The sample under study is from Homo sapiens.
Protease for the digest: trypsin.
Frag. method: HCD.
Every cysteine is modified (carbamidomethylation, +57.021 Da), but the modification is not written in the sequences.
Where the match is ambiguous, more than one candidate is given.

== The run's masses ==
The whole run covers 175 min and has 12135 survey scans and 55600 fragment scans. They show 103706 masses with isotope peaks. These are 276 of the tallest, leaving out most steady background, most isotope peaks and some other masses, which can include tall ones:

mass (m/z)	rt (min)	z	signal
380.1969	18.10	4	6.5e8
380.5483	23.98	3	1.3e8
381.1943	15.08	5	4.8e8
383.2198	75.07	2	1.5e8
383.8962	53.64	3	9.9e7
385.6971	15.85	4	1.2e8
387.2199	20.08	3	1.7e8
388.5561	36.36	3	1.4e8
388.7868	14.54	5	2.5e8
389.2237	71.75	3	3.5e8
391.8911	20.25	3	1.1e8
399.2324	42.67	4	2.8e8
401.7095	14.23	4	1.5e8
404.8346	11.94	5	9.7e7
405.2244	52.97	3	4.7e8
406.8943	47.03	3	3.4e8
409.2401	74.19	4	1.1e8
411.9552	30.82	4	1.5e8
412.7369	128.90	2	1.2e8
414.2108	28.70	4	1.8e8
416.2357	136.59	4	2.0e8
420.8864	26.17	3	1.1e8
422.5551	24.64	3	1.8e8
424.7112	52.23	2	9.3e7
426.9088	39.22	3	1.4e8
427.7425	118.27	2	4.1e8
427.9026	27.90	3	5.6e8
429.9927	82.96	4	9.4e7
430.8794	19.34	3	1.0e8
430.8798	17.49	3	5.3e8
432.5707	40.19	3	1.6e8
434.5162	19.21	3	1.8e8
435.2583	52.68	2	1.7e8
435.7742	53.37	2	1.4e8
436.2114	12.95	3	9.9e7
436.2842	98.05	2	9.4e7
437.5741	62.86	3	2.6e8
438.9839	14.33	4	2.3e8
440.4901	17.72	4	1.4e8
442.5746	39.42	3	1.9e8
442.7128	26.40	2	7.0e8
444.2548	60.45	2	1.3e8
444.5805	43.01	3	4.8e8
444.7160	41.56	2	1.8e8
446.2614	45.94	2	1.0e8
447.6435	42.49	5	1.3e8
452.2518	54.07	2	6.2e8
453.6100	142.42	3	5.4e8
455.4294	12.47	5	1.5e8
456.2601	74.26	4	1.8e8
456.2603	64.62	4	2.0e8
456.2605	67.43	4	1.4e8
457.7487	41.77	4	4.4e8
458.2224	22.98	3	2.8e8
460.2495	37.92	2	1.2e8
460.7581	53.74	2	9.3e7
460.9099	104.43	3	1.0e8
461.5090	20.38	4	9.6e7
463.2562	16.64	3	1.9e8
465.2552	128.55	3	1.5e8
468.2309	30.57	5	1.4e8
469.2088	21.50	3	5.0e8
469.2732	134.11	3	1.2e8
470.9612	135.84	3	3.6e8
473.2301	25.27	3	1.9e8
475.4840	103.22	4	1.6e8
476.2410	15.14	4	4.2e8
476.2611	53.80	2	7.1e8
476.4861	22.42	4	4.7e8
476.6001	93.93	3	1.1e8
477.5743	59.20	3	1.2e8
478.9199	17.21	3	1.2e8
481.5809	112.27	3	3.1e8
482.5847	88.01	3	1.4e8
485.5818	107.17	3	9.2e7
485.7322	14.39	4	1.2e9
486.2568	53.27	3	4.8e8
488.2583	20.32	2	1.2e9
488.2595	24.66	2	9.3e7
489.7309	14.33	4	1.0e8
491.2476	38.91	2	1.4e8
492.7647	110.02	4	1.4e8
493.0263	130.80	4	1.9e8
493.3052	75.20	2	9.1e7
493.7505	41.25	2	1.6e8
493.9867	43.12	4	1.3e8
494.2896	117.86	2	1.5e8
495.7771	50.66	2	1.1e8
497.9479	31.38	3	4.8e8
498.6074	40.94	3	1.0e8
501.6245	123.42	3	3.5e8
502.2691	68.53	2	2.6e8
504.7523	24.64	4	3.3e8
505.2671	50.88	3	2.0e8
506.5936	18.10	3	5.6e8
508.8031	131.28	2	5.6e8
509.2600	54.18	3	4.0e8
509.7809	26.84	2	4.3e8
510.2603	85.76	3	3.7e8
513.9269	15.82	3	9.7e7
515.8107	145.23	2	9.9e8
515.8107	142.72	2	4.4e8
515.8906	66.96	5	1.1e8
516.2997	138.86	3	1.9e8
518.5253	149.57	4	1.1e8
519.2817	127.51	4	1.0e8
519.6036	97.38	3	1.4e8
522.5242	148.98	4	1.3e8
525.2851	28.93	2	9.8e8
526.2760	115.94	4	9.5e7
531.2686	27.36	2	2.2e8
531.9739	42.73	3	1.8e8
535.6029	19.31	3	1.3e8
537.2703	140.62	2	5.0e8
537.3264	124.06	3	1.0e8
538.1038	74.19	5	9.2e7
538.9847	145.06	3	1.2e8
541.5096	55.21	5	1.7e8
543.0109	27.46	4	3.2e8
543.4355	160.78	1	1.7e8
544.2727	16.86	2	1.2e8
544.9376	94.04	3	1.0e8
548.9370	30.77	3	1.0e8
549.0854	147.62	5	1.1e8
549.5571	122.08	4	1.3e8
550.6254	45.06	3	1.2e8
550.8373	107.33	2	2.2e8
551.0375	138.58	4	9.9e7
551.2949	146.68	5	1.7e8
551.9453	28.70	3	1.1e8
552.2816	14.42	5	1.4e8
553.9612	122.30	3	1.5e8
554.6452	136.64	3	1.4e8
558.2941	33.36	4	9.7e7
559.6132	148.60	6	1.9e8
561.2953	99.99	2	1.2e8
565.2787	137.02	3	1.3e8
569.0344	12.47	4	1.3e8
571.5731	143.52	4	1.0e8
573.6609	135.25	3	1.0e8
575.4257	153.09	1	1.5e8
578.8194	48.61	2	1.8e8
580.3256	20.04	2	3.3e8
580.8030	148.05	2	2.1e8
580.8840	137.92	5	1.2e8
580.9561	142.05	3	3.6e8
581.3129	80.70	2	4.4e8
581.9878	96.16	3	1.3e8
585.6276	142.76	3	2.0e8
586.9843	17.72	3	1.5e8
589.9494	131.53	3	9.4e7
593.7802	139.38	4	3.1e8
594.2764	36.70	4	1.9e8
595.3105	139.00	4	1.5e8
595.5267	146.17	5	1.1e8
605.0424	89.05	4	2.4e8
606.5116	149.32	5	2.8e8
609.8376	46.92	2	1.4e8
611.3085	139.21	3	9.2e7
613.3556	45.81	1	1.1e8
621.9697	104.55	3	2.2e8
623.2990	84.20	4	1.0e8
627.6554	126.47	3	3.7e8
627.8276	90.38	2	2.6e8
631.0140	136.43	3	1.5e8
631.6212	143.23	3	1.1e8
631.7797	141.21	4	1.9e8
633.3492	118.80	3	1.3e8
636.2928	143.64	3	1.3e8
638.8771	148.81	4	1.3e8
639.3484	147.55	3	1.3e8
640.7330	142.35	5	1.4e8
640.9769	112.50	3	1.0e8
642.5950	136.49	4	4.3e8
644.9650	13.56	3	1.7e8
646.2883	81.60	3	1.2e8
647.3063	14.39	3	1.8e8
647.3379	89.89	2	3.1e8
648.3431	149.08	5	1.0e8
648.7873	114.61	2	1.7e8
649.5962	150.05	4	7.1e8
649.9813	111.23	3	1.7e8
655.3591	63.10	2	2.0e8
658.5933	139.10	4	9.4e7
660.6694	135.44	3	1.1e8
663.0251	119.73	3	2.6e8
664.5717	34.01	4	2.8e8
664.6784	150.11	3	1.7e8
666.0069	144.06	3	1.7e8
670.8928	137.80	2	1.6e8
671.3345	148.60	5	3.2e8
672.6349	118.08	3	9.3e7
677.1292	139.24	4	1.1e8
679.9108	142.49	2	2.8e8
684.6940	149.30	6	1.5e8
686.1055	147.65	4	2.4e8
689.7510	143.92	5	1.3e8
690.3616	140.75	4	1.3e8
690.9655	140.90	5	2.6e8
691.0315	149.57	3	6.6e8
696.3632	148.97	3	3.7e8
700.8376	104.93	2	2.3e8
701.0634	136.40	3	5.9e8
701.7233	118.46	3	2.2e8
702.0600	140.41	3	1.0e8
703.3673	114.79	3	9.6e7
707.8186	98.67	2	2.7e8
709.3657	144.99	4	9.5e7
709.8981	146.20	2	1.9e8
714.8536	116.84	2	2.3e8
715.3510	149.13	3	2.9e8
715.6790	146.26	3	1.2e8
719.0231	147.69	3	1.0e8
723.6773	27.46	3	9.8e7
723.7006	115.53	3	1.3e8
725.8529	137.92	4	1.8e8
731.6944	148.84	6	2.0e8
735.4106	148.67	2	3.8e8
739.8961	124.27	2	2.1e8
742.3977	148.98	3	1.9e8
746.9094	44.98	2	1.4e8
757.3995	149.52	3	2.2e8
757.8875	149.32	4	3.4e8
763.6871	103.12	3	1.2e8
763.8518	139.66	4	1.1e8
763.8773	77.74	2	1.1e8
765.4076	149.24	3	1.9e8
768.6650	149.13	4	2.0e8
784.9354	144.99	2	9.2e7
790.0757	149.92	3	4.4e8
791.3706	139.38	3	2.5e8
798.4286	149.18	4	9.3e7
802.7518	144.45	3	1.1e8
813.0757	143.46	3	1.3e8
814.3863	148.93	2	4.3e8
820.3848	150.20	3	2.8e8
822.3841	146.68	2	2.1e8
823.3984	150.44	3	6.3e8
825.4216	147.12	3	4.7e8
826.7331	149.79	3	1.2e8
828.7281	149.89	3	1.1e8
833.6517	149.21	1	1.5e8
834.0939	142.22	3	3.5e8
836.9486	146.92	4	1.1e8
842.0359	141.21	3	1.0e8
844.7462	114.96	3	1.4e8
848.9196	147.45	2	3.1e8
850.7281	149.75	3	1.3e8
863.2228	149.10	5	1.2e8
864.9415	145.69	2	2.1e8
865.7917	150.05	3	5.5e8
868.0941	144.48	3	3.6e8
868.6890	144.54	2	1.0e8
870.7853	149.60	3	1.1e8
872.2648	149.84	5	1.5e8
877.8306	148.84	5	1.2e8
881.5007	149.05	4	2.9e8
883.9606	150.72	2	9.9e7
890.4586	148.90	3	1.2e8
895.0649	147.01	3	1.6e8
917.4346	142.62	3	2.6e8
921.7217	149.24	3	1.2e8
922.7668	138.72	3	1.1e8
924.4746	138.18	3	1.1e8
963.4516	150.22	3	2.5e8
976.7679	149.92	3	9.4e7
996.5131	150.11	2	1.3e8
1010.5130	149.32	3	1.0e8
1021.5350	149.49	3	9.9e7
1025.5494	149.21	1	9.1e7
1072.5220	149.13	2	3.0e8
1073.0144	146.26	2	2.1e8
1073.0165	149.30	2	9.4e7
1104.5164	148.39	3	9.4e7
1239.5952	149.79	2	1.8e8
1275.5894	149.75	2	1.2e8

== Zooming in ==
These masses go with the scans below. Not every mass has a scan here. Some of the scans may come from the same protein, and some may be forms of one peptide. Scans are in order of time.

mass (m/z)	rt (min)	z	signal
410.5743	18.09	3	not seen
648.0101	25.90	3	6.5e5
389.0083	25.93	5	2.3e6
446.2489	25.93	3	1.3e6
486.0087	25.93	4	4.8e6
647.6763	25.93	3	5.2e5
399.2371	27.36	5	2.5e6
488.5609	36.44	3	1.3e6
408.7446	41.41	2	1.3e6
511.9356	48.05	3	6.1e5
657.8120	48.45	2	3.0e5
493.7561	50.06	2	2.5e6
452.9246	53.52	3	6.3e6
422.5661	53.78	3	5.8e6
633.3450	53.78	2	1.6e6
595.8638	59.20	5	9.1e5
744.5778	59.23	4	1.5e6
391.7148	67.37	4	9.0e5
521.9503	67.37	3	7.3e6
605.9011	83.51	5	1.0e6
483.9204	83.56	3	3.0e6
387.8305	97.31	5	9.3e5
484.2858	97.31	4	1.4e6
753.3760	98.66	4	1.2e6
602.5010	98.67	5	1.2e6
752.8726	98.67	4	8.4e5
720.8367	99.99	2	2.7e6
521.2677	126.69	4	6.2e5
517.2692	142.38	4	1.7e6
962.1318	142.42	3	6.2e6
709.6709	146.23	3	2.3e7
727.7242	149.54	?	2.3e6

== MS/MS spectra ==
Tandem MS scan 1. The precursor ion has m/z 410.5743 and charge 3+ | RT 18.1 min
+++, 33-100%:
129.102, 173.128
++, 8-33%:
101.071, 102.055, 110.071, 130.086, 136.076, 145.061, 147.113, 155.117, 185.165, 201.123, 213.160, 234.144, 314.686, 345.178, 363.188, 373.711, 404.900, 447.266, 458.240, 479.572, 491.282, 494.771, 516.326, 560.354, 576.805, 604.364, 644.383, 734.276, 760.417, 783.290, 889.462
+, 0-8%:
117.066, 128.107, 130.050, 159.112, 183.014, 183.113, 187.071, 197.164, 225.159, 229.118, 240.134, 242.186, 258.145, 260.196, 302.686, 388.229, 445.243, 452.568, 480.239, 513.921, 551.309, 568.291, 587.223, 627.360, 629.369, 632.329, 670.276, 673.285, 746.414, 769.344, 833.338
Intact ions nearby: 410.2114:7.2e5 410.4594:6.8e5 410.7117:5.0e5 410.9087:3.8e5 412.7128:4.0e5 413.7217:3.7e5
Suggested sequence: KLVEDQEKLK [secure]
Protein: B-cell receptor-associated protein 29 (BCAP29, Q9UHQ4)
Explained peaks: y1 147.11 | y2 260.20 | y6 760.42 | y7 889.46 | y8++ 494.77 | y9++ 551.31 | b2 242.19 | y1-H2O 129.10 | y1-NH3 130.09 | y5-NH3++ 314.69 | b2-NH3 225.16 | b5-NH3 568.29 | prec-NH3+++ 404.90 | Q immonium 101.07 | E immonium 102.06

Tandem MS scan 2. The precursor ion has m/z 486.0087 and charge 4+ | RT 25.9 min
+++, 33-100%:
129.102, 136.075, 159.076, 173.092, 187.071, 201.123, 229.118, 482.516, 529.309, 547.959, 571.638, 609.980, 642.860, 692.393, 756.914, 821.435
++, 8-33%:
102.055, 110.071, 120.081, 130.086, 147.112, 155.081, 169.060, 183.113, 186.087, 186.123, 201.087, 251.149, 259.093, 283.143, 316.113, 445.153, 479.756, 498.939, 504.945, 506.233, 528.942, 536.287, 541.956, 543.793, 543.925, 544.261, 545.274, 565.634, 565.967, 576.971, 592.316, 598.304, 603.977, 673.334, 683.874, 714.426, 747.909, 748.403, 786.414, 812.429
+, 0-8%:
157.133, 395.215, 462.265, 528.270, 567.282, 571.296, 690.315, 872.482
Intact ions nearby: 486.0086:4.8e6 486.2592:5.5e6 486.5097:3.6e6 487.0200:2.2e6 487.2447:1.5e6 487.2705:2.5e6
Suggested sequence: LDAEEVARGQGTGKPREK [secure]
Protein: NADPH:adrenodoxin oxidoreductase, mitochondrial (FDXR, P22570)
Explained peaks: y1 147.11 | y4 529.31 | y6 714.43 | y12++ 642.86 | y13++ 692.39 | y14++ 756.91 | y14+++ 504.95 | y15++ 821.44 | y15+++ 547.96 | y16+++ 571.64 | y17+++ 609.98 | b2 229.12 | y1-H2O 129.10 | y1-NH3 130.09 | y13-NH3++ 683.87 | y14-H2O++ 747.91 | y14-NH3++ 748.40 | y15-H2O++ 812.43 | a2 201.12 | internal GT 159.08 | internal AE-CO 173.09 | internal GQ 186.09 | internal GK 186.12 | internal DA 187.07 | internal AE 201.09 | internal EE 259.09 | internal DAE 316.11 | internal DAEE 445.15 | E immonium 102.06

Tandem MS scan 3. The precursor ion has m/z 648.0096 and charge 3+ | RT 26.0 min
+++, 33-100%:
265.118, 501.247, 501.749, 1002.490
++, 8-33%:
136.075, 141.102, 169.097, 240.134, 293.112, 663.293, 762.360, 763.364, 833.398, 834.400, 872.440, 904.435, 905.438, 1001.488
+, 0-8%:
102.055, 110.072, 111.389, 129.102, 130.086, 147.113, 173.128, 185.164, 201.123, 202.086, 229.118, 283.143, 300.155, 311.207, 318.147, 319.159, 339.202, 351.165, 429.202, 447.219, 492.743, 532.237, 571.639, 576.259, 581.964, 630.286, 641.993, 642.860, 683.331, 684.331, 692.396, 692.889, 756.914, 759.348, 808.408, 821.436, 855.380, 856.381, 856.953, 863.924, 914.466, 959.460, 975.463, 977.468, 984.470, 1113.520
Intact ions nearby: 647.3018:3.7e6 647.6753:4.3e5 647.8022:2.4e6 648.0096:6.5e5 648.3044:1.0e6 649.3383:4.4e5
Suggested sequence: LDAEEVARGQGTGKPREK selected as M+1 [probable]
Protein: NADPH:adrenodoxin oxidoreductase, mitochondrial (FDXR, P22570)
Explained peaks: y1 147.11 | y12++ 642.86 | y13++ 692.40 | y14++ 756.91 | y15++ 821.44 | y16++ 856.95 | y16+++ 571.64 | y17++ 914.47 | b2 229.12 | b3 300.16 | b4 429.20 | y1-H2O 129.10 | y1-NH3 130.09 | a2 201.12 | E immonium 102.06

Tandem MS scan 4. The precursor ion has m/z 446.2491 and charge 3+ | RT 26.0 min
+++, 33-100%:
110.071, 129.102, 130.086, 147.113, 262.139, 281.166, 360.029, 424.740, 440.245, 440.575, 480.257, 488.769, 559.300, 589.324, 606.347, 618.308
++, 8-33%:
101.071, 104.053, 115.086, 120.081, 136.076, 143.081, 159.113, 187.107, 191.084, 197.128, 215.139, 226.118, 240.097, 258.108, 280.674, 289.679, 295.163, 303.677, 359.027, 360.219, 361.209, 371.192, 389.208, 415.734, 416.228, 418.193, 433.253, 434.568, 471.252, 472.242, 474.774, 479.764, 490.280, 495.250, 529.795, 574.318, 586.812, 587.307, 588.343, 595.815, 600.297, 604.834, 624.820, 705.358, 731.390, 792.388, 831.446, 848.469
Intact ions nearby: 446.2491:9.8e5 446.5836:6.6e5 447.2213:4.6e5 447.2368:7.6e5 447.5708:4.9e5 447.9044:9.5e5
Suggested sequence: QLRAHLEQVDK [secure]
Protein: RING finger protein unkempt homolog (UNK, Q9C0B0)
Explained peaks: y1 147.11 | y2 262.14 | y3 361.21 | y5 618.31 | y6 731.39 | y10++ 604.83 | b5 606.35 | b5++ 303.68 | b6++ 360.22 | b7 848.47 | b7++ 424.74 | b8++ 488.77 | b10++ 595.82 | y1-H2O 129.10 | y1-NH3 130.09 | y4-H2O 471.25 | y4-NH3 472.24 | y5-H2O 600.30 | b5-NH3 589.32 | b5-NH3++ 295.16 | b7-NH3 831.45 | b7-H2O++ 415.73 | b7-NH3++ 416.23 | b8-H2O++ 479.76 | b8-NH3++ 480.26 | b9-NH3++ 529.80 | b10-H2O++ 586.81 | b10-NH3++ 587.31 | a1 101.07 | prec-H2O+++ 440.25 | prec-NH3+++ 440.58 | internal EQ-H2O 240.10 | internal EQ 258.11 | internal LEQ 371.19 | H immonium 110.07

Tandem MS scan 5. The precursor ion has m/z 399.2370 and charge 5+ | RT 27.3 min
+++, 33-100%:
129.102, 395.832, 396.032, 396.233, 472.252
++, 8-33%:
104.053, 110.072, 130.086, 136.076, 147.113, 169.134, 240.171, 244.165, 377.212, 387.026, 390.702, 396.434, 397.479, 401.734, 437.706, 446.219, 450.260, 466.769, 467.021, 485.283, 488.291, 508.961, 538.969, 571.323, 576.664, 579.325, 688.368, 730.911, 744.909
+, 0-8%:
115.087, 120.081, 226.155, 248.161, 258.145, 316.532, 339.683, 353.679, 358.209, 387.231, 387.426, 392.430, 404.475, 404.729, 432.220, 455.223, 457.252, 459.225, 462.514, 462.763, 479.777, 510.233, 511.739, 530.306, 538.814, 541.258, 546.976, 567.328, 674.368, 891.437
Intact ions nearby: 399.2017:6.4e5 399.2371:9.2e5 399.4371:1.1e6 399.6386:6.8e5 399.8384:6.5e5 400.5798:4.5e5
Suggested sequence: KKPNATRPVTPPRGMITK [probable]
Protein: Serine/threonine-protein phosphatase PP1-gamma catalytic subunit (PPP1CC, P36873)
Explained peaks: y1 147.11 | y2 248.16 | y7++ 401.73 | y8++ 450.26 | y13+++ 485.28 | y14+++ 508.96 | y15+++ 546.98 | y16+++ 579.33 | b2++ 129.10 | y1-NH3 130.09 | b2-NH3 240.17 | b9-NH3++ 488.29 | b10-NH3++ 538.81 | prec-NH3^5 395.83 | M immonium 104.05 | prec-NH3^5 iso1 396.03 | prec-NH3^5 iso2 396.23 | prec-NH3^5 iso3 396.43
Apparently also in the isolation window: KEHDPVGQMVNNPK (4+), giving y2 244.17 | b2 258.15 | y3 358.21 | y4 472.25 | b4 510.23 | y5 571.32 | b8 891.44

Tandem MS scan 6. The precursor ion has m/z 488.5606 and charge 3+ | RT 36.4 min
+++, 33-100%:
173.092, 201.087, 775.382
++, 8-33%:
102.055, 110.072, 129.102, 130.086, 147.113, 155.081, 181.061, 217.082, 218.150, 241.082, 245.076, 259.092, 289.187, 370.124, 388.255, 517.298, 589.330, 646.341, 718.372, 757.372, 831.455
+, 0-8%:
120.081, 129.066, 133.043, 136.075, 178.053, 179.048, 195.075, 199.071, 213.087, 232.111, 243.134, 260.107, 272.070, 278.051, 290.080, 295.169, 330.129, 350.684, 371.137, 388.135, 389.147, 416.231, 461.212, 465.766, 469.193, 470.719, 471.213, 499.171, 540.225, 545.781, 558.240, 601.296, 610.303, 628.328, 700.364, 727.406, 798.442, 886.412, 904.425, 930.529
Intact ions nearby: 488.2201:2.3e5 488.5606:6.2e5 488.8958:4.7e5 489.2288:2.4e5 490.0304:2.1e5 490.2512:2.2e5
Suggested sequence: DEECVLEAENKK [secure]
Protein: B-cell receptor-associated protein 29 (BCAP29, Q9UHQ4)
Explained peaks: y1 147.11 | y5 589.33 | y5++ 295.17 | y6 718.37 | y7 831.46 | y7++ 416.23 | y8 930.53 | y8++ 465.77 | y9++ 545.78 | y10++ 610.30 | b2 245.08 | y1-H2O 129.10 | y1-NH3 130.09 | y6-H2O 700.36 | y6-H2O++ 350.68 | y10-H2O++ 601.30 | a2 217.08 | E immonium 102.06 | C(cam) immonium 133.04

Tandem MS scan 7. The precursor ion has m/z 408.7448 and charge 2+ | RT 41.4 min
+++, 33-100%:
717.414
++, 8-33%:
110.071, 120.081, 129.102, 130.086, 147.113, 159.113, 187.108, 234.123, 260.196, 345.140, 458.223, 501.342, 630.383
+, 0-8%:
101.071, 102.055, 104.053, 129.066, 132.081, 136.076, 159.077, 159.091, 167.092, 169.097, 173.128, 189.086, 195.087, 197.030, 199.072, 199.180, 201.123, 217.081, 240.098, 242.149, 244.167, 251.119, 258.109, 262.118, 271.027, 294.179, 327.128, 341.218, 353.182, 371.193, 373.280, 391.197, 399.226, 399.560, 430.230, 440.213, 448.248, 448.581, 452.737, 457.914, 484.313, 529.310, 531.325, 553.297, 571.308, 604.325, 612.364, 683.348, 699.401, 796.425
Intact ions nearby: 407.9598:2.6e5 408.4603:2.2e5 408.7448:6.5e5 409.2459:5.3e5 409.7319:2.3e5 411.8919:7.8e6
Suggested sequence: VSEQLLK [secure]
Protein: Signal-induced proliferation-associated 1-like protein 2 (SIPA1L2, Q9P2F8)
Explained peaks: y1 147.11 | y2 260.20 | y3 373.28 | y4 501.34 | y5 630.38 | y6 717.41 | b2 187.11 | y1-H2O 129.10 | y1-NH3 130.09 | y4-NH3 484.31 | y5-H2O 612.36 | y6-H2O 699.40 | b2-H2O 169.10 | a2 159.11 | internal SE-CO 189.09 | internal SE-H2O 199.07 | internal SE 217.08 | internal EQ-H2O 240.10 | internal QL 242.15 | internal EQ 258.11 | internal SEQ-H2O 327.13 | internal SEQ 345.14 | internal EQL-H2O 353.18 | internal EQL 371.19 | internal SEQL 458.22 | Q immonium 101.07 | E immonium 102.06

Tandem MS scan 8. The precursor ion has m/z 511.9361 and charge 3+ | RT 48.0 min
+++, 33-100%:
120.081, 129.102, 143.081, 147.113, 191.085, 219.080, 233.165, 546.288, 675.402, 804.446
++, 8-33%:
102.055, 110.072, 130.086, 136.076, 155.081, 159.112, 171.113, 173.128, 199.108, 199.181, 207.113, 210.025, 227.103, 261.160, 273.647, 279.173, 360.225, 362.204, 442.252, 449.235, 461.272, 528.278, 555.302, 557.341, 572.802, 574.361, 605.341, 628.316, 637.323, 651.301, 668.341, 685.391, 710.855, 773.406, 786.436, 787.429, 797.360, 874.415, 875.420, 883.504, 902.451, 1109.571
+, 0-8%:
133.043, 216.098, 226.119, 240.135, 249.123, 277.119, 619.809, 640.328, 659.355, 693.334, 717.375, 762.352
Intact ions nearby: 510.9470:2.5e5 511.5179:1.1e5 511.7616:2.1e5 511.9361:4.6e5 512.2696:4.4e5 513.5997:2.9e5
Suggested sequence: LFENKENLPSSQK [secure]
Protein: NEDD4-binding protein 1 (N4BP1, O75113)
Explained peaks: y1 147.11 | y3 362.20 | y4 449.24 | y5 546.29 | y5++ 273.65 | y7 773.41 | y8 902.45 | y10++ 572.80 | y11++ 637.32 | y12++ 710.86 | b2 261.16 | b7 875.42 | y1-H2O 129.10 | y1-NH3 130.09 | y5-H2O 528.28 | y11-H2O++ 628.32 | a2 233.17 | E immonium 102.06 | F immonium 120.08

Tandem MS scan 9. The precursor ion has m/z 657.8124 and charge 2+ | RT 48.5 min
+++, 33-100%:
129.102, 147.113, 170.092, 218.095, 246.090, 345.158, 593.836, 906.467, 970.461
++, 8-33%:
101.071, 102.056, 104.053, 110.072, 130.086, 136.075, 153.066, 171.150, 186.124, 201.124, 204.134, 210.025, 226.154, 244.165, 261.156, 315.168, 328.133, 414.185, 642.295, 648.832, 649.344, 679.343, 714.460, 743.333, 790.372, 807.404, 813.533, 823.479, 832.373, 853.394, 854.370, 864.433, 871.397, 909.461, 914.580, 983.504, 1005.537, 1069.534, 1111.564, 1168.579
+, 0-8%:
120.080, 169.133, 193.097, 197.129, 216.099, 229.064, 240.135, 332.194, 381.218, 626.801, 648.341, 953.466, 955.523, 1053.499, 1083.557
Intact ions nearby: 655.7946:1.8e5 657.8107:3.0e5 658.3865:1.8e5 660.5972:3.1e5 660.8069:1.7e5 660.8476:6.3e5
Suggested sequence: NMVVQTNM(+15.99)YAK [secure]
Protein: PiggyBac transposable element-derived protein 5 (PGBD5, Q8N414)
Explained peaks: y1 147.11 | y3 381.22 | y5 642.30 | y6 743.33 | y7 871.40 | y8 970.46 | y9 1069.53 | b2 246.09 | b3 345.16 | y1-H2O 129.10 | y1-NH3 130.09 | y2-NH3 201.12 | y6-CH4SO 679.34 | y7-CH4SO 807.40 | y7-H2O 853.39 | y7-NH3 854.37 | y8-CH4SO 906.47 | y9-CH4SO 1005.54 | b2-NH3 229.06 | b3-NH3 328.13 | a2 218.10 | internal TN 216.10 | Q immonium 101.07 | M immonium 104.05 | Y immonium 136.08

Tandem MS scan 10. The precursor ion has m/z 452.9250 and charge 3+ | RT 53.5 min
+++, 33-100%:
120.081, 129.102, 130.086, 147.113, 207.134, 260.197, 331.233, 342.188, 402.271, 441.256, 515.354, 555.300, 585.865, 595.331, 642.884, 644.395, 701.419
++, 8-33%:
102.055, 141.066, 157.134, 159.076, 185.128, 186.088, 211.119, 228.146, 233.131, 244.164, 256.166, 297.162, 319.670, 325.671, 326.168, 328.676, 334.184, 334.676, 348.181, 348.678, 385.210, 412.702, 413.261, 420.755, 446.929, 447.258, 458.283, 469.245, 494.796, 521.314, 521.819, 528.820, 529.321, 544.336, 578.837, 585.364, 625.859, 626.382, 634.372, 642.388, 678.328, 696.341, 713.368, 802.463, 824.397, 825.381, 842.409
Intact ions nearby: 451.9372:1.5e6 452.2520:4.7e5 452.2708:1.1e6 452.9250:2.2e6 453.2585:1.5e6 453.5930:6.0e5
Suggested sequence: ARNVNTGELAAIK [secure]
Protein: Mitogen-activated protein kinase kinase kinase kinase 3 (MAP4K3, Q8IVH8)
Explained peaks: y1 147.11 | y2 260.20 | y3 331.23 | y4 402.27 | y5 515.35 | y6 644.40 | y7 701.42 | y8 802.46 | b2 228.15 | b3 342.19 | b4 441.26 | b5 555.30 | b6++ 328.68 | b7 713.37 | b8 842.41 | y1-H2O 129.10 | y1-NH3 130.09 | y6-H2O 626.38 | b2-NH3 211.12 | b6-H2O++ 319.67 | b7-NH3 696.34 | b7-H2O++ 348.18 | b7-NH3++ 348.68 | b8-H2O 824.40 | b8-NH3 825.38 | b8-H2O++ 412.70 | b9-H2O++ 469.25 | a4 413.26 | internal TG-H2O 141.07 | internal LA-CO 157.13 | internal TG 159.08 | internal LA 185.13 | internal LAA 256.17 | internal ELAA 385.21 | E immonium 102.06

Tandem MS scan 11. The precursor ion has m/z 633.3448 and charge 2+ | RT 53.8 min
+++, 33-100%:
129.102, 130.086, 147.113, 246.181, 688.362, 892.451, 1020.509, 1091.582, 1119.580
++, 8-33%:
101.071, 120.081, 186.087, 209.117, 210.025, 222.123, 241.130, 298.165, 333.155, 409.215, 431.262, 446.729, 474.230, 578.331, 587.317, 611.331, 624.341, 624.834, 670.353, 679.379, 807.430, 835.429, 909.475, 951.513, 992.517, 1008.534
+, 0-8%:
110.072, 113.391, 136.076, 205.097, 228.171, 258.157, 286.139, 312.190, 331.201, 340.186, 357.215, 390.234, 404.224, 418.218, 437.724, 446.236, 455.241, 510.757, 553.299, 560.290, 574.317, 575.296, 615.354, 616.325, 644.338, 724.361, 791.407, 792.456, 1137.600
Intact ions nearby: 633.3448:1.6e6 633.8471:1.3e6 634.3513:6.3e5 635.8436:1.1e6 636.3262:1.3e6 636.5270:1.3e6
Suggested sequence: TRSEITFGQVK [secure]
Protein: Mitogen-activated protein kinase kinase kinase kinase 3 (MAP4K3, Q8IVH8)
Explained peaks: y1 147.11 | y2 246.18 | y4 431.26 | y5 578.33 | y6 679.38 | y7 792.46 | y9 1008.53 | b2 258.16 | b4 474.23 | b5 587.32 | b6 688.36 | b7 835.43 | b7++ 418.22 | b8 892.45 | b8++ 446.73 | b9 1020.51 | b9++ 510.76 | b10 1119.58 | b10++ 560.29 | y1-H2O 129.10 | y1-NH3 130.09 | y2-H2O 228.17 | y3-NH3 357.22 | b2-NH3 241.13 | b6-H2O 670.35 | b7-H2O++ 409.22 | b8-H2O++ 437.72 | a4 446.24 | a7 807.43 | a9 992.52 | a10 1091.58 | prec-H2O++ 624.34 | prec-NH3++ 624.83 | internal GQ 186.09 | internal FG 205.10 | internal FGQ 333.16 | Q immonium 101.07 | F immonium 120.08

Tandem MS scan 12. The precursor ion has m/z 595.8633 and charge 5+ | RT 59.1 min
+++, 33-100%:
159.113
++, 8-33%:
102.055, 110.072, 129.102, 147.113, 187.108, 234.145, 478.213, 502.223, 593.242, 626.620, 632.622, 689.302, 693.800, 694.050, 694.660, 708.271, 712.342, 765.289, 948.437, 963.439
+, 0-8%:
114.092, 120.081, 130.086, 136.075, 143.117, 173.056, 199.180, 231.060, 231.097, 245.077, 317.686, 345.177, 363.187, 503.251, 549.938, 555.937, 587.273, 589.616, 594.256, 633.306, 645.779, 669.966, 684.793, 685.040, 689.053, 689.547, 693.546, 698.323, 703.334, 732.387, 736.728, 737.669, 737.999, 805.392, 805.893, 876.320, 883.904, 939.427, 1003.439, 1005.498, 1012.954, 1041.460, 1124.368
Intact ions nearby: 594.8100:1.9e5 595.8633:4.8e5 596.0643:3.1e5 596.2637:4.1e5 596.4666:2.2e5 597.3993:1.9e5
Suggested sequence: SVEEELHQRGHVAHLEDDEGDDDESK [probable]
Protein: Mitogen-activated protein kinase kinase kinase kinase 3 (MAP4K3, Q8IVH8)
Explained peaks: y1 147.11 | y2 234.15 | y3 363.19 | y4 478.21 | y5 593.24 | y6 708.27 | y7 765.29 | b2 187.11 | b14++ 805.39 | b18+++ 694.66 | b19+++ 737.67 | y1-H2O 129.10 | y1-NH3 130.09 | y3-H2O 345.18 | y4-NH3++ 231.10 | y8-H2O 876.32 | y18-H2O++ 1003.44 | a2 159.11 | internal GD 173.06 | internal DD 231.06 | internal ED 245.08 | E immonium 102.06 | H immonium 110.07 | b19+++ iso1 738.00 | b14++ iso1 805.89

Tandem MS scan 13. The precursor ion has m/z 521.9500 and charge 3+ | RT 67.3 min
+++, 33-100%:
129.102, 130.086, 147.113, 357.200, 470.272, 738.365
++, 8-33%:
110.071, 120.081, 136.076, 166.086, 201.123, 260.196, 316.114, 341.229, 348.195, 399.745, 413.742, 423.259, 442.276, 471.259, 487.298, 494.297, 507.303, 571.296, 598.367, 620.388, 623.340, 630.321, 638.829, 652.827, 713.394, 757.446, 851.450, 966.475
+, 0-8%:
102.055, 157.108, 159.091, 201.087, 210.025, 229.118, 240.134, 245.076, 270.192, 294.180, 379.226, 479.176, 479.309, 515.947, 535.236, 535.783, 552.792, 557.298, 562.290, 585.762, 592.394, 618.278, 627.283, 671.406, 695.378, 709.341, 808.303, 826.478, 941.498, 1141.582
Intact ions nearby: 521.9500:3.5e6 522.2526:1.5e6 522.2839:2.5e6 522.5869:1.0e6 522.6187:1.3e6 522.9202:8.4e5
Suggested sequence: RLAEKDLDEAYLK [secure]
Protein: Protein shisa-7 (SHISA7, A6NL88)
Explained peaks: y1 147.11 | y2 260.20 | y3 423.26 | y4 494.30 | y5 623.34 | y6 738.37 | y7 851.45 | y8 966.48 | b2 270.19 | b3 341.23 | b4 470.27 | b5 598.37 | b6 713.39 | b6++ 357.20 | b7 826.48 | b7++ 413.74 | b8 941.50 | b8++ 471.26 | b9++ 535.78 | b10 1141.58 | b10++ 571.30 | b11++ 652.83 | y1-H2O 129.10 | y1-NH3 130.09 | y11-H2O++ 638.83 | b6-H2O 695.38 | b6-H2O++ 348.20 | b10-H2O++ 562.29 | a4 442.28 | prec-H2O+++ 515.95 | internal AE 201.09 | internal DL-CO 201.12 | internal DL 229.12 | internal DE 245.08 | internal DEA 316.11 | internal DEAY 479.18 | E immonium 102.06 | Y immonium 136.08

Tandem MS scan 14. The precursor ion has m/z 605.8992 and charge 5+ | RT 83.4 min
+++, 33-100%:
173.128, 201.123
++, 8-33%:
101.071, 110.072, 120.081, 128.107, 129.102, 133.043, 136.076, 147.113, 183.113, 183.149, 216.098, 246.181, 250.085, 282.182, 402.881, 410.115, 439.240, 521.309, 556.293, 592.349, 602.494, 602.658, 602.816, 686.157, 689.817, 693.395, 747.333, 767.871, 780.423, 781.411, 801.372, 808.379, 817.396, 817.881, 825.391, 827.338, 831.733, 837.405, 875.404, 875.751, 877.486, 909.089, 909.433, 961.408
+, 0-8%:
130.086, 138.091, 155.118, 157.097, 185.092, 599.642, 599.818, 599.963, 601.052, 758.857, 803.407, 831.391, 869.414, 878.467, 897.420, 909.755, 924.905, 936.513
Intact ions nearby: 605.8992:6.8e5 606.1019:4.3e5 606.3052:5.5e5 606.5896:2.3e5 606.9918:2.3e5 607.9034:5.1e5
Suggested sequence: VTVTNPDTGRYVHKDETM(+15.99)SPSTAFQVK selected as M+1 [uncertain] / VTVTNP(+15.99)DTGRYVHKDETMSPSTAFQVK selected as M+1 [outside chance] / VTVTN(+0.98)PDTGRYVHKDETM(+15.99)SPSTAFQVK [outside chance]
Protein: Contactin-1 (CNTN1, Q12860)
Explained peaks, taking the likeliest candidate: y1 147.11 | y2 246.18 | y4 521.31 | y5 592.35 | y6 693.40 | y7 780.42 | y8 877.49 | y8++ 439.24 | y22+++ 837.41 | y23+++ 875.40 | y24+++ 909.09 | b2 201.12 | y1-H2O 129.10 | y1-NH3 130.09 | b2-H2O 183.11 | b3-H2O 282.18 | a2 173.13 | internal SP-CO 157.10 | internal SP 185.09 | internal TN 216.10 | Q immonium 101.07 | H immonium 110.07 | F immonium 120.08 | Y immonium 136.08

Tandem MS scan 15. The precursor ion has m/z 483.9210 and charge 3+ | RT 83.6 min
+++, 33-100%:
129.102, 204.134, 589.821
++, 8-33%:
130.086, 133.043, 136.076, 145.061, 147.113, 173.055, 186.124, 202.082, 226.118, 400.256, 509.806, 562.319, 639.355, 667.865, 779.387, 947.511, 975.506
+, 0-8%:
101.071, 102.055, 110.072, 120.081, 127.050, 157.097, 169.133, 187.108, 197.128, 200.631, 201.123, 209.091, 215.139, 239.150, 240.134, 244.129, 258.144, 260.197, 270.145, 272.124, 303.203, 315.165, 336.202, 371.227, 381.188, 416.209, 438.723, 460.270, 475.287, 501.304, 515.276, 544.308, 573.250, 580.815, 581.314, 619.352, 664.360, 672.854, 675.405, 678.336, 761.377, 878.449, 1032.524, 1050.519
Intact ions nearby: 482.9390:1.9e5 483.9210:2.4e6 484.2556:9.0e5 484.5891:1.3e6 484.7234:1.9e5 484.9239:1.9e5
Suggested sequence: DGVCVRVYTPVGK [secure]
Protein: Puromycin-sensitive aminopeptidase (NPEPPS, P55786)
Explained peaks: y1 147.11 | y2 204.13 | y3 303.20 | y4 400.26 | y4++ 200.63 | y5 501.30 | y6 664.36 | y8++ 460.27 | y9++ 509.81 | y10++ 589.82 | y11++ 639.36 | y12++ 667.87 | b2 173.06 | b3 272.12 | y1-H2O 129.10 | y1-NH3 130.09 | y2-H2O 186.12 | y2-NH3 187.11 | y10-H2O++ 580.82 | a2 145.06 | a3 244.13 | internal GV 157.10 | internal PV-CO 169.13 | internal PV 197.13 | internal CVR 416.21 | internal VCVR 515.28 | C(cam) immonium 133.04 | Y immonium 136.08 | y10-H2O++ iso1 581.31
Apparently also in the isolation window: SNIEETTISSQKI (3+), giving b2 202.08 | y2 260.20 | b3 315.17 | y4 475.29 | y5 562.32 | b5 573.25 | y6 675.41

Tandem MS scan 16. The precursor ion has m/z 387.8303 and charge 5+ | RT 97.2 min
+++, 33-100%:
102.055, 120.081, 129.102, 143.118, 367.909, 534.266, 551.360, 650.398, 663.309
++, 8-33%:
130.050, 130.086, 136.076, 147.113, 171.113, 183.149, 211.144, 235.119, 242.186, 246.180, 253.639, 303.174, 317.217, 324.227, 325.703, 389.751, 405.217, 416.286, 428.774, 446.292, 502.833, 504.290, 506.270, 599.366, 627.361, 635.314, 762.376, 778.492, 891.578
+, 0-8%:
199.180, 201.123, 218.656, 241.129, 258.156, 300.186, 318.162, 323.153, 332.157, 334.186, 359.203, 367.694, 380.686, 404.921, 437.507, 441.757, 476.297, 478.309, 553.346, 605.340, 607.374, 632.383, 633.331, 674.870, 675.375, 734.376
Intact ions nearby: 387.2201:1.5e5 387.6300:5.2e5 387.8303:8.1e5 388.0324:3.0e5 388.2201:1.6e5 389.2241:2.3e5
Suggested sequence: AVTREFEPLLKPHVAVK selected as M+1 [secure]
Protein: UDP-N-acetylhexosamine pyrophosphorylase-like protein 1 (UAP1L1, Q3KQV9)
Explained peaks: y1 147.11 | y2 246.18 | y3 317.22 | y4 416.29 | y5 553.35 | y6 650.40 | y6++ 325.70 | y7 778.49 | y7++ 389.75 | y8 891.58 | y8++ 446.29 | y9++ 502.83 | y10++ 551.36 | y10+++ 367.91 | b2 171.11 | y1-H2O 129.10 | y1-NH3 130.09 | y11-NH3++ 607.37 | a2 143.12 | internal PL-CO 183.15 | internal VT 201.12 | internal PL 211.14 | internal PH 235.12 | internal LK 242.19 | internal TR 258.16 | internal PLL 324.23 | internal PHV 334.19 | internal LKPH 476.30 | internal PHVAV 504.29 | internal TREF 534.27 | E immonium 102.06 | F immonium 120.08

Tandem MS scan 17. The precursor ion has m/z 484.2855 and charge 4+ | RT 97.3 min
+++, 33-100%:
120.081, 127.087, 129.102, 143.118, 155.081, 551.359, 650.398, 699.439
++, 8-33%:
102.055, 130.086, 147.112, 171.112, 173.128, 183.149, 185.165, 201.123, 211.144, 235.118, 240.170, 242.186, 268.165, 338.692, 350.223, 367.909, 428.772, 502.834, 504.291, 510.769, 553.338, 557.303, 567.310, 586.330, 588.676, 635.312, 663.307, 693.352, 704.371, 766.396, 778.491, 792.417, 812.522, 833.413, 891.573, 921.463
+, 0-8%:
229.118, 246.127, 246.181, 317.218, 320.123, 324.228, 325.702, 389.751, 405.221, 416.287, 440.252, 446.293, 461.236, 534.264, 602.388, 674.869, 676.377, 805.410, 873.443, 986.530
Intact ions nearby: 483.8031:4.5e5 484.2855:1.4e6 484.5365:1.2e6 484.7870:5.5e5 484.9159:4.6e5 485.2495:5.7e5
Suggested sequence: AVTREFEPLLKPHVAVK [secure]
Protein: UDP-N-acetylhexosamine pyrophosphorylase-like protein 1 (UAP1L1, Q3KQV9)
Explained peaks: y1 147.11 | y2 246.18 | y3 317.22 | y4 416.29 | y6 650.40 | y6++ 325.70 | y7 778.49 | y7++ 389.75 | y8 891.57 | y8++ 446.29 | y9++ 502.83 | y10++ 551.36 | y10+++ 367.91 | y15+++ 588.68 | b2 171.11 | b5 557.30 | b6 704.37 | b7 833.41 | y1-H2O 129.10 | y1-NH3 130.09 | a2 143.12 | a6 676.38 | internal PLL 324.23 | internal PHVA 405.22 | internal PHVAV 504.29 | internal TREF 534.26 | E immonium 102.06 | F immonium 120.08
Apparently also in the isolation window: DGFLVEVSESSRK (3+), giving b3 320.12 | y6 693.35 | y7 792.42 | y8 921.46

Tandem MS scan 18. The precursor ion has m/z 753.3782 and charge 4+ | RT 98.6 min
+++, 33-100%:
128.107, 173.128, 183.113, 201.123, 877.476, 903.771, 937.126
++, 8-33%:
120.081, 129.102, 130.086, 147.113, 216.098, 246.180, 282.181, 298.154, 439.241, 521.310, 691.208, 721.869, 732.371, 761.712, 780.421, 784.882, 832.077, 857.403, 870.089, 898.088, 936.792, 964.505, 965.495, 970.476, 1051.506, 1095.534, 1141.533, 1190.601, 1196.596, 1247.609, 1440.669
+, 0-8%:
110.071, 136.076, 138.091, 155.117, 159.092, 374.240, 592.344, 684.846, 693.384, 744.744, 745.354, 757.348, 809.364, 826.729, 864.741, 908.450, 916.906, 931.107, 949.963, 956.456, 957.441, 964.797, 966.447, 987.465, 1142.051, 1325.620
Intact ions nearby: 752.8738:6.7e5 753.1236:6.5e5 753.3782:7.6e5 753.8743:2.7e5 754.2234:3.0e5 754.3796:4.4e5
Suggested sequence: VTVTNPDTGRYVHKDETMSPSTAFQVK selected as M+2 [secure]
Protein: Contactin-1 (CNTN1, Q12860)
Explained peaks: y1 147.11 | y2 246.18 | y3 374.24 | y4 521.31 | y5 592.34 | y6 693.38 | y7 780.42 | y8 877.48 | y8++ 439.24 | y9 964.51 | y10 1095.53 | y11 1196.60 | y12 1325.62 | y13 1440.67 | y14++ 784.88 | y22++ 1247.61 | y22+++ 832.08 | y23+++ 870.09 | y24+++ 903.77 | y25+++ 936.79 | y26+++ 970.48 | b2 201.12 | y1-H2O 129.10 | y1-NH3 130.09 | b2-H2O 183.11 | b3-H2O 282.18 | a2 173.13 | internal TN 216.10 | H immonium 110.07 | F immonium 120.08 | Y immonium 136.08 | y25+++ iso1 937.13

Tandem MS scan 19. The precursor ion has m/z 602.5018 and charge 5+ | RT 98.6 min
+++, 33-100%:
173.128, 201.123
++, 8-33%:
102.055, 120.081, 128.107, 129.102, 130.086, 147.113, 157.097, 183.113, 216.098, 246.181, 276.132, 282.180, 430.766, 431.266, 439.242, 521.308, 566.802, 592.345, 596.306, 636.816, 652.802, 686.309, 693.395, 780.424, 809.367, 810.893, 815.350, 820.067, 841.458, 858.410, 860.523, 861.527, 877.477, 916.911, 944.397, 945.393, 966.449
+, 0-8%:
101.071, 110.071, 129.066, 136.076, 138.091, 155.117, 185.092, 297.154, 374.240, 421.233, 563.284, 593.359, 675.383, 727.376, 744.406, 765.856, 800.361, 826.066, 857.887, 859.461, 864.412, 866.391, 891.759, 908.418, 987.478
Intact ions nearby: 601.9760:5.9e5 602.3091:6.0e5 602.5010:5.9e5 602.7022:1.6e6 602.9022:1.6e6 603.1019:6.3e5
Suggested sequence: VTVTNPDTGRYVHKDETMSPSTAFQVK [probable]
Protein: Contactin-1 (CNTN1, Q12860)
Explained peaks: y1 147.11 | y2 246.18 | y3 374.24 | y4 521.31 | y5 592.35 | y6 693.40 | y7 780.42 | y8 877.48 | y8++ 439.24 | b2 201.12 | y1-H2O 129.10 | y1-NH3 130.09 | y6-H2O 675.38 | y8-H2O 859.46 | b2-H2O 183.11 | b3-H2O 282.18 | a2 173.13 | internal SP-CO 157.10 | internal SP 185.09 | internal TN 216.10 | internal FQ 276.13 | Q immonium 101.07 | E immonium 102.06 | H immonium 110.07 | F immonium 120.08 | Y immonium 136.08
Apparently also in the isolation window: EGRIDDEEPFKIVEK (3+), giving b6 686.31 | b7 815.35 | y7 860.52 | b8 944.40

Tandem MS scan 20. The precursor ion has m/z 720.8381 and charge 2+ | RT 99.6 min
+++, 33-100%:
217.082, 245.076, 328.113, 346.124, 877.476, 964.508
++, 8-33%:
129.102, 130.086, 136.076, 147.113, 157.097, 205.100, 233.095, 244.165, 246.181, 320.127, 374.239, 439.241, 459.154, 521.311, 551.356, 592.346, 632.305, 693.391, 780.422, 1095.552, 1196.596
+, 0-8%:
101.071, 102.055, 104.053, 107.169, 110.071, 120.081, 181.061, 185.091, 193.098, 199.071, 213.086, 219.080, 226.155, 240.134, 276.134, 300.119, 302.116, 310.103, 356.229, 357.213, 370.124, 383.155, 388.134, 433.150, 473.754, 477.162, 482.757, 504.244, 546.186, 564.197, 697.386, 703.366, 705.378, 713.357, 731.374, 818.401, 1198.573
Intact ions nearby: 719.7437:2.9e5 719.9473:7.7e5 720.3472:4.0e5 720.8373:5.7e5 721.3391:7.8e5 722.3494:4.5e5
Relative to scan 19, the neutral mass is about 1567.81 Da lighter. Shared peaks include scan 19's y2, y3, y4, y5, y6, y7, y8 and y8++.
Suggested sequence: DETMSPSTAFQVK [secure]
Protein: Contactin-1 (CNTN1, Q12860)
Explained peaks: y1 147.11 | y2 246.18 | y3 374.24 | y4 521.31 | y5 592.35 | y6 693.39 | y7 780.42 | y8 877.48 | y8++ 439.24 | y9 964.51 | y9++ 482.76 | y10 1095.55 | y11 1196.60 | b2 245.08 | b3 346.12 | b4 477.16 | b5 564.20 | y1-H2O 129.10 | y1-NH3 130.09 | y3-H2O 356.23 | y3-NH3 357.21 | y9-H2O++ 473.75 | b3-H2O 328.11 | b4-H2O 459.15 | b5-H2O 546.19 | a2 217.08 | internal SP-CO 157.10 | internal SP 185.09 | internal TM-CO 205.10 | internal MS 219.08 | internal TM 233.10 | internal FQ 276.13 | internal TMS-H2O 302.12 | internal TMS 320.13 | internal PSTAF 504.24 | internal PSTAFQ 632.31 | Q immonium 101.07 | E immonium 102.06 | M immonium 104.05 | F immonium 120.08

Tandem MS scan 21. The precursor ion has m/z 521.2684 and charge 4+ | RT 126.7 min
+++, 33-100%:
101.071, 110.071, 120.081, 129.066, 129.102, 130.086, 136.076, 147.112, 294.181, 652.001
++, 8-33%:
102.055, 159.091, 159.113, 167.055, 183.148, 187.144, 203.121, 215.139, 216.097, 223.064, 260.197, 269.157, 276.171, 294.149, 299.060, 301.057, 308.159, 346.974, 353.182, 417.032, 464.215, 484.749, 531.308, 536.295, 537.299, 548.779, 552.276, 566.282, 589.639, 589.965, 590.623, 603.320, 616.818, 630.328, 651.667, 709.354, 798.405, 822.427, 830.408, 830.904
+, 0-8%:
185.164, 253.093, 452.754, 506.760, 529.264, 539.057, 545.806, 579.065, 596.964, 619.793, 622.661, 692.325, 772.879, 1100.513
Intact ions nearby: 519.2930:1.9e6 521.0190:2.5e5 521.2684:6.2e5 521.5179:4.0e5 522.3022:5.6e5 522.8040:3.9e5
Suggested sequence: GASVIRM(+15.99)LHDYIGDKDFK selected as M+1 [probable]
Protein: Puromycin-sensitive aminopeptidase (NPEPPS, P55786) (or a close relative)
Explained peaks: y1 147.11 | y2 294.18 | y4 537.30 | y4++ 269.16 | y6 709.35 | y7 822.43 | y9 1100.51 | y14+++ 589.64 | y15+++ 622.66 | y16+++ 651.67 | y17++++ 506.76 | b2 129.07 | b3 216.10 | b10++ 548.78 | b14++ 772.88 | y1-H2O 129.10 | y1-NH3 130.09 | y2-H2O 276.17 | y6-NH3 692.33 | y8-NH3++ 484.75 | a2 101.07 | internal HD 253.09 | H immonium 110.07 | F immonium 120.08 | Y immonium 136.08 | y16+++ iso1 652.00

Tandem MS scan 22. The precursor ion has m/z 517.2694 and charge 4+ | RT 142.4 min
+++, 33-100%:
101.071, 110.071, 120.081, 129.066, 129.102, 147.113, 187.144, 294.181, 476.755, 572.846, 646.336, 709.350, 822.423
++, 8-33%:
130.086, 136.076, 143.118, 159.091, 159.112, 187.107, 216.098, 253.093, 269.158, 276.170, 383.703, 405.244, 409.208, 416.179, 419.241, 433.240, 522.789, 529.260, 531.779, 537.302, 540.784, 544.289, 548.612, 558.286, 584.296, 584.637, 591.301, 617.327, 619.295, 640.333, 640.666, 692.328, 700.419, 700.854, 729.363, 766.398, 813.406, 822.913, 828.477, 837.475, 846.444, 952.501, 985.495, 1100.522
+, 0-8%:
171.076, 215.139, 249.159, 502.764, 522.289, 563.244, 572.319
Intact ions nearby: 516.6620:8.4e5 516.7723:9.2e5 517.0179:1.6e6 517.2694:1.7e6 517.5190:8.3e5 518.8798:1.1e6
Suggested sequence: GASVIRMLHDYIGDKDFK selected as M+1 [secure]
Protein: Puromycin-sensitive aminopeptidase (NPEPPS, P55786) (or a close relative)
Explained peaks: y1 147.11 | y2 294.18 | y3 409.21 | y4 537.30 | y4++ 269.16 | y6 709.35 | y8 985.50 | y9 1100.52 | y10++ 619.30 | y15+++ 617.33 | y16+++ 646.34 | y17++++ 502.76 | b2 129.07 | b3 216.10 | b8 828.48 | b10++ 540.78 | b16+++ 591.30 | y1-H2O 129.10 | y1-NH3 130.09 | y2-H2O 276.17 | y6-NH3 692.33 | b10-H2O++ 531.78 | a2 101.07 | internal SV-CO 159.11 | internal SV 187.11 | internal HD 253.09 | internal GDKD 416.18 | H immonium 110.07 | F immonium 120.08 | Y immonium 136.08

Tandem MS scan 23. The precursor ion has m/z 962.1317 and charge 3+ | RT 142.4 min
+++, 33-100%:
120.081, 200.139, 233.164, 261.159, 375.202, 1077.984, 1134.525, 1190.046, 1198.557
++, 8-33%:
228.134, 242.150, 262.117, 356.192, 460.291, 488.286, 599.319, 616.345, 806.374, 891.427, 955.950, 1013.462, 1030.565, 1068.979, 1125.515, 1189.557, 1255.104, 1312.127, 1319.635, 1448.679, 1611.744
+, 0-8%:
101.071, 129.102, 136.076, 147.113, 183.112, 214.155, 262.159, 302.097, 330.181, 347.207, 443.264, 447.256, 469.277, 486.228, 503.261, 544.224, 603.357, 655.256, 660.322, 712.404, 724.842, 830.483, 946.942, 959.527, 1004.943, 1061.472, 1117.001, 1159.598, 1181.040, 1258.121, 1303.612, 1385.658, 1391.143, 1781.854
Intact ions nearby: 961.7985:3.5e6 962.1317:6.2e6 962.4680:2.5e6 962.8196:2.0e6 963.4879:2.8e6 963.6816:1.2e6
Suggested sequence: IFNIQLEDEGIYECEAENIRGKDK selected as M+1 [secure]
Protein: Contactin-1 (CNTN1, Q12860)
Explained peaks: y1 147.11 | y4 447.26 | y5 603.36 | y7 830.48 | y8 959.53 | y9 1030.57 | y10 1159.60 | y11 1319.64 | y11++ 660.32 | y12 1448.68 | y12++ 724.84 | y13 1611.74 | y13++ 806.37 | y15 1781.85 | y15++ 891.43 | y16++ 955.95 | y17++ 1013.46 | y18++ 1077.98 | y19++ 1134.53 | y20++ 1198.56 | y21++ 1255.10 | y22++ 1312.13 | y23++ 1385.66 | b2 261.16 | b3 375.20 | b4 488.29 | b5 616.35 | y1-H2O 129.10 | y16-H2O++ 946.94 | y17-NH3++ 1004.94 | y18-H2O++ 1068.98 | y19-H2O++ 1125.52 | y20-H2O++ 1189.56 | y20-NH3++ 1190.05 | y22-NH3++ 1303.61 | b5-NH3 599.32 | b6-NH3 712.40 | a2 233.16 | a3 347.21 | a4 460.29 | internal NI-CO 200.14 | internal IQ-CO 214.16 | internal NI 228.13 | internal IQ 242.15 | internal FN 262.12 | internal DEG 302.10 | internal NIQ 356.19 | internal NIQL 469.28 | internal FNIQ 503.26 | Q immonium 101.07 | F immonium 120.08 | Y immonium 136.08

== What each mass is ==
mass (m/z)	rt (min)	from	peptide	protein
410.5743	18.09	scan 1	KLVEDQEKLK	BCAP29
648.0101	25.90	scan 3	LDAEEVARGQGTGKPREK selected as M+1	FDXR
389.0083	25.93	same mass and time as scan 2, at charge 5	LDAEEVARGQGTGKPREK	FDXR
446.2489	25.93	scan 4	QLRAHLEQVDK	UNK
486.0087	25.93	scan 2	LDAEEVARGQGTGKPREK	FDXR
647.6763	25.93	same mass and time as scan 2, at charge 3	LDAEEVARGQGTGKPREK	FDXR
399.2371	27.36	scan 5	KKPNATRPVTPPRGMITK	PPP1CC
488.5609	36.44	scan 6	DEECVLEAENKK	BCAP29
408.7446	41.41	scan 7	VSEQLLK	SIPA1L2
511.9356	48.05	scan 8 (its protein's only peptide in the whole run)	LFENKENLPSSQK	N4BP1 (rests on one peptide)
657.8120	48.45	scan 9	NMVVQTNM(+15.99)YAK	PGBD5
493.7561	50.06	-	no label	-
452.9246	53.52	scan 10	ARNVNTGELAAIK	MAP4K3
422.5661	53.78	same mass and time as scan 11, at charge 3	TRSEITFGQVK	MAP4K3
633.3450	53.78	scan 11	TRSEITFGQVK	MAP4K3
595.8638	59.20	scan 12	SVEEELHQRGHVAHLEDDEGDDDESK	MAP4K3
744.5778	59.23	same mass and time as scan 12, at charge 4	SVEEELHQRGHVAHLEDDEGDDDESK	MAP4K3
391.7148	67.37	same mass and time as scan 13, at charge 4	RLAEKDLDEAYLK	SHISA7
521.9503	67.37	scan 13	RLAEKDLDEAYLK	SHISA7
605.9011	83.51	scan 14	VTVTNPDTGRYVHKDETM(+15.99)SPSTAFQVK selected as M+1 (modification uncertain)	CNTN1
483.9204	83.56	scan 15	DGVCVRVYTPVGK	NPEPPS
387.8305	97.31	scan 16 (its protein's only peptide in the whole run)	AVTREFEPLLKPHVAVK selected as M+1	UAP1L1 (rests on one peptide)
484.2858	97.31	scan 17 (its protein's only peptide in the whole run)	AVTREFEPLLKPHVAVK	UAP1L1 (rests on one peptide)
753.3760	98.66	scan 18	VTVTNPDTGRYVHKDETMSPSTAFQVK selected as M+2	CNTN1
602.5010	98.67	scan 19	VTVTNPDTGRYVHKDETMSPSTAFQVK	CNTN1
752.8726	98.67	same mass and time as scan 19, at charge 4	VTVTNPDTGRYVHKDETMSPSTAFQVK	CNTN1
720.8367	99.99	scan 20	DETMSPSTAFQVK	CNTN1
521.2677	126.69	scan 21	GASVIRM(+15.99)LHDYIGDKDFK selected as M+1	NPEPPS (or a close relative)
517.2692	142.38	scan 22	GASVIRMLHDYIGDKDFK selected as M+1	NPEPPS (or a close relative)
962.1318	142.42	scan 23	IFNIQLEDEGIYECEAENIRGKDK selected as M+1	CNTN1
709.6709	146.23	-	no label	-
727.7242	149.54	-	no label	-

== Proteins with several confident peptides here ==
- Scans 1 and 6: 2 peptides of B-cell receptor-associated protein 29 (BCAP29, Q9UHQ4). These scans cover residues 168-188 of its 241 residues.
- Scans 10, 11 and 12: 3 peptides of Mitogen-activated protein kinase kinase kinase kinase 3 (MAP4K3, Q8IVH8). These scans cover residues 33-45, 327-337 and 398-423 of its 894 residues.
- Scans 14, 18, 19, 20 and 23: 3 peptides of Contactin-1 (CNTN1, Q12860). These scans cover residues 297-320 and 757-783 of its 1018 residues.
- Scans 15, 21 and 22: 2 peptides of Puromycin-sensitive aminopeptidase (NPEPPS, P55786). These scans cover residues 262-274 and 441-458 of its 919 residues. 1 of the peptides could also come from a close relative.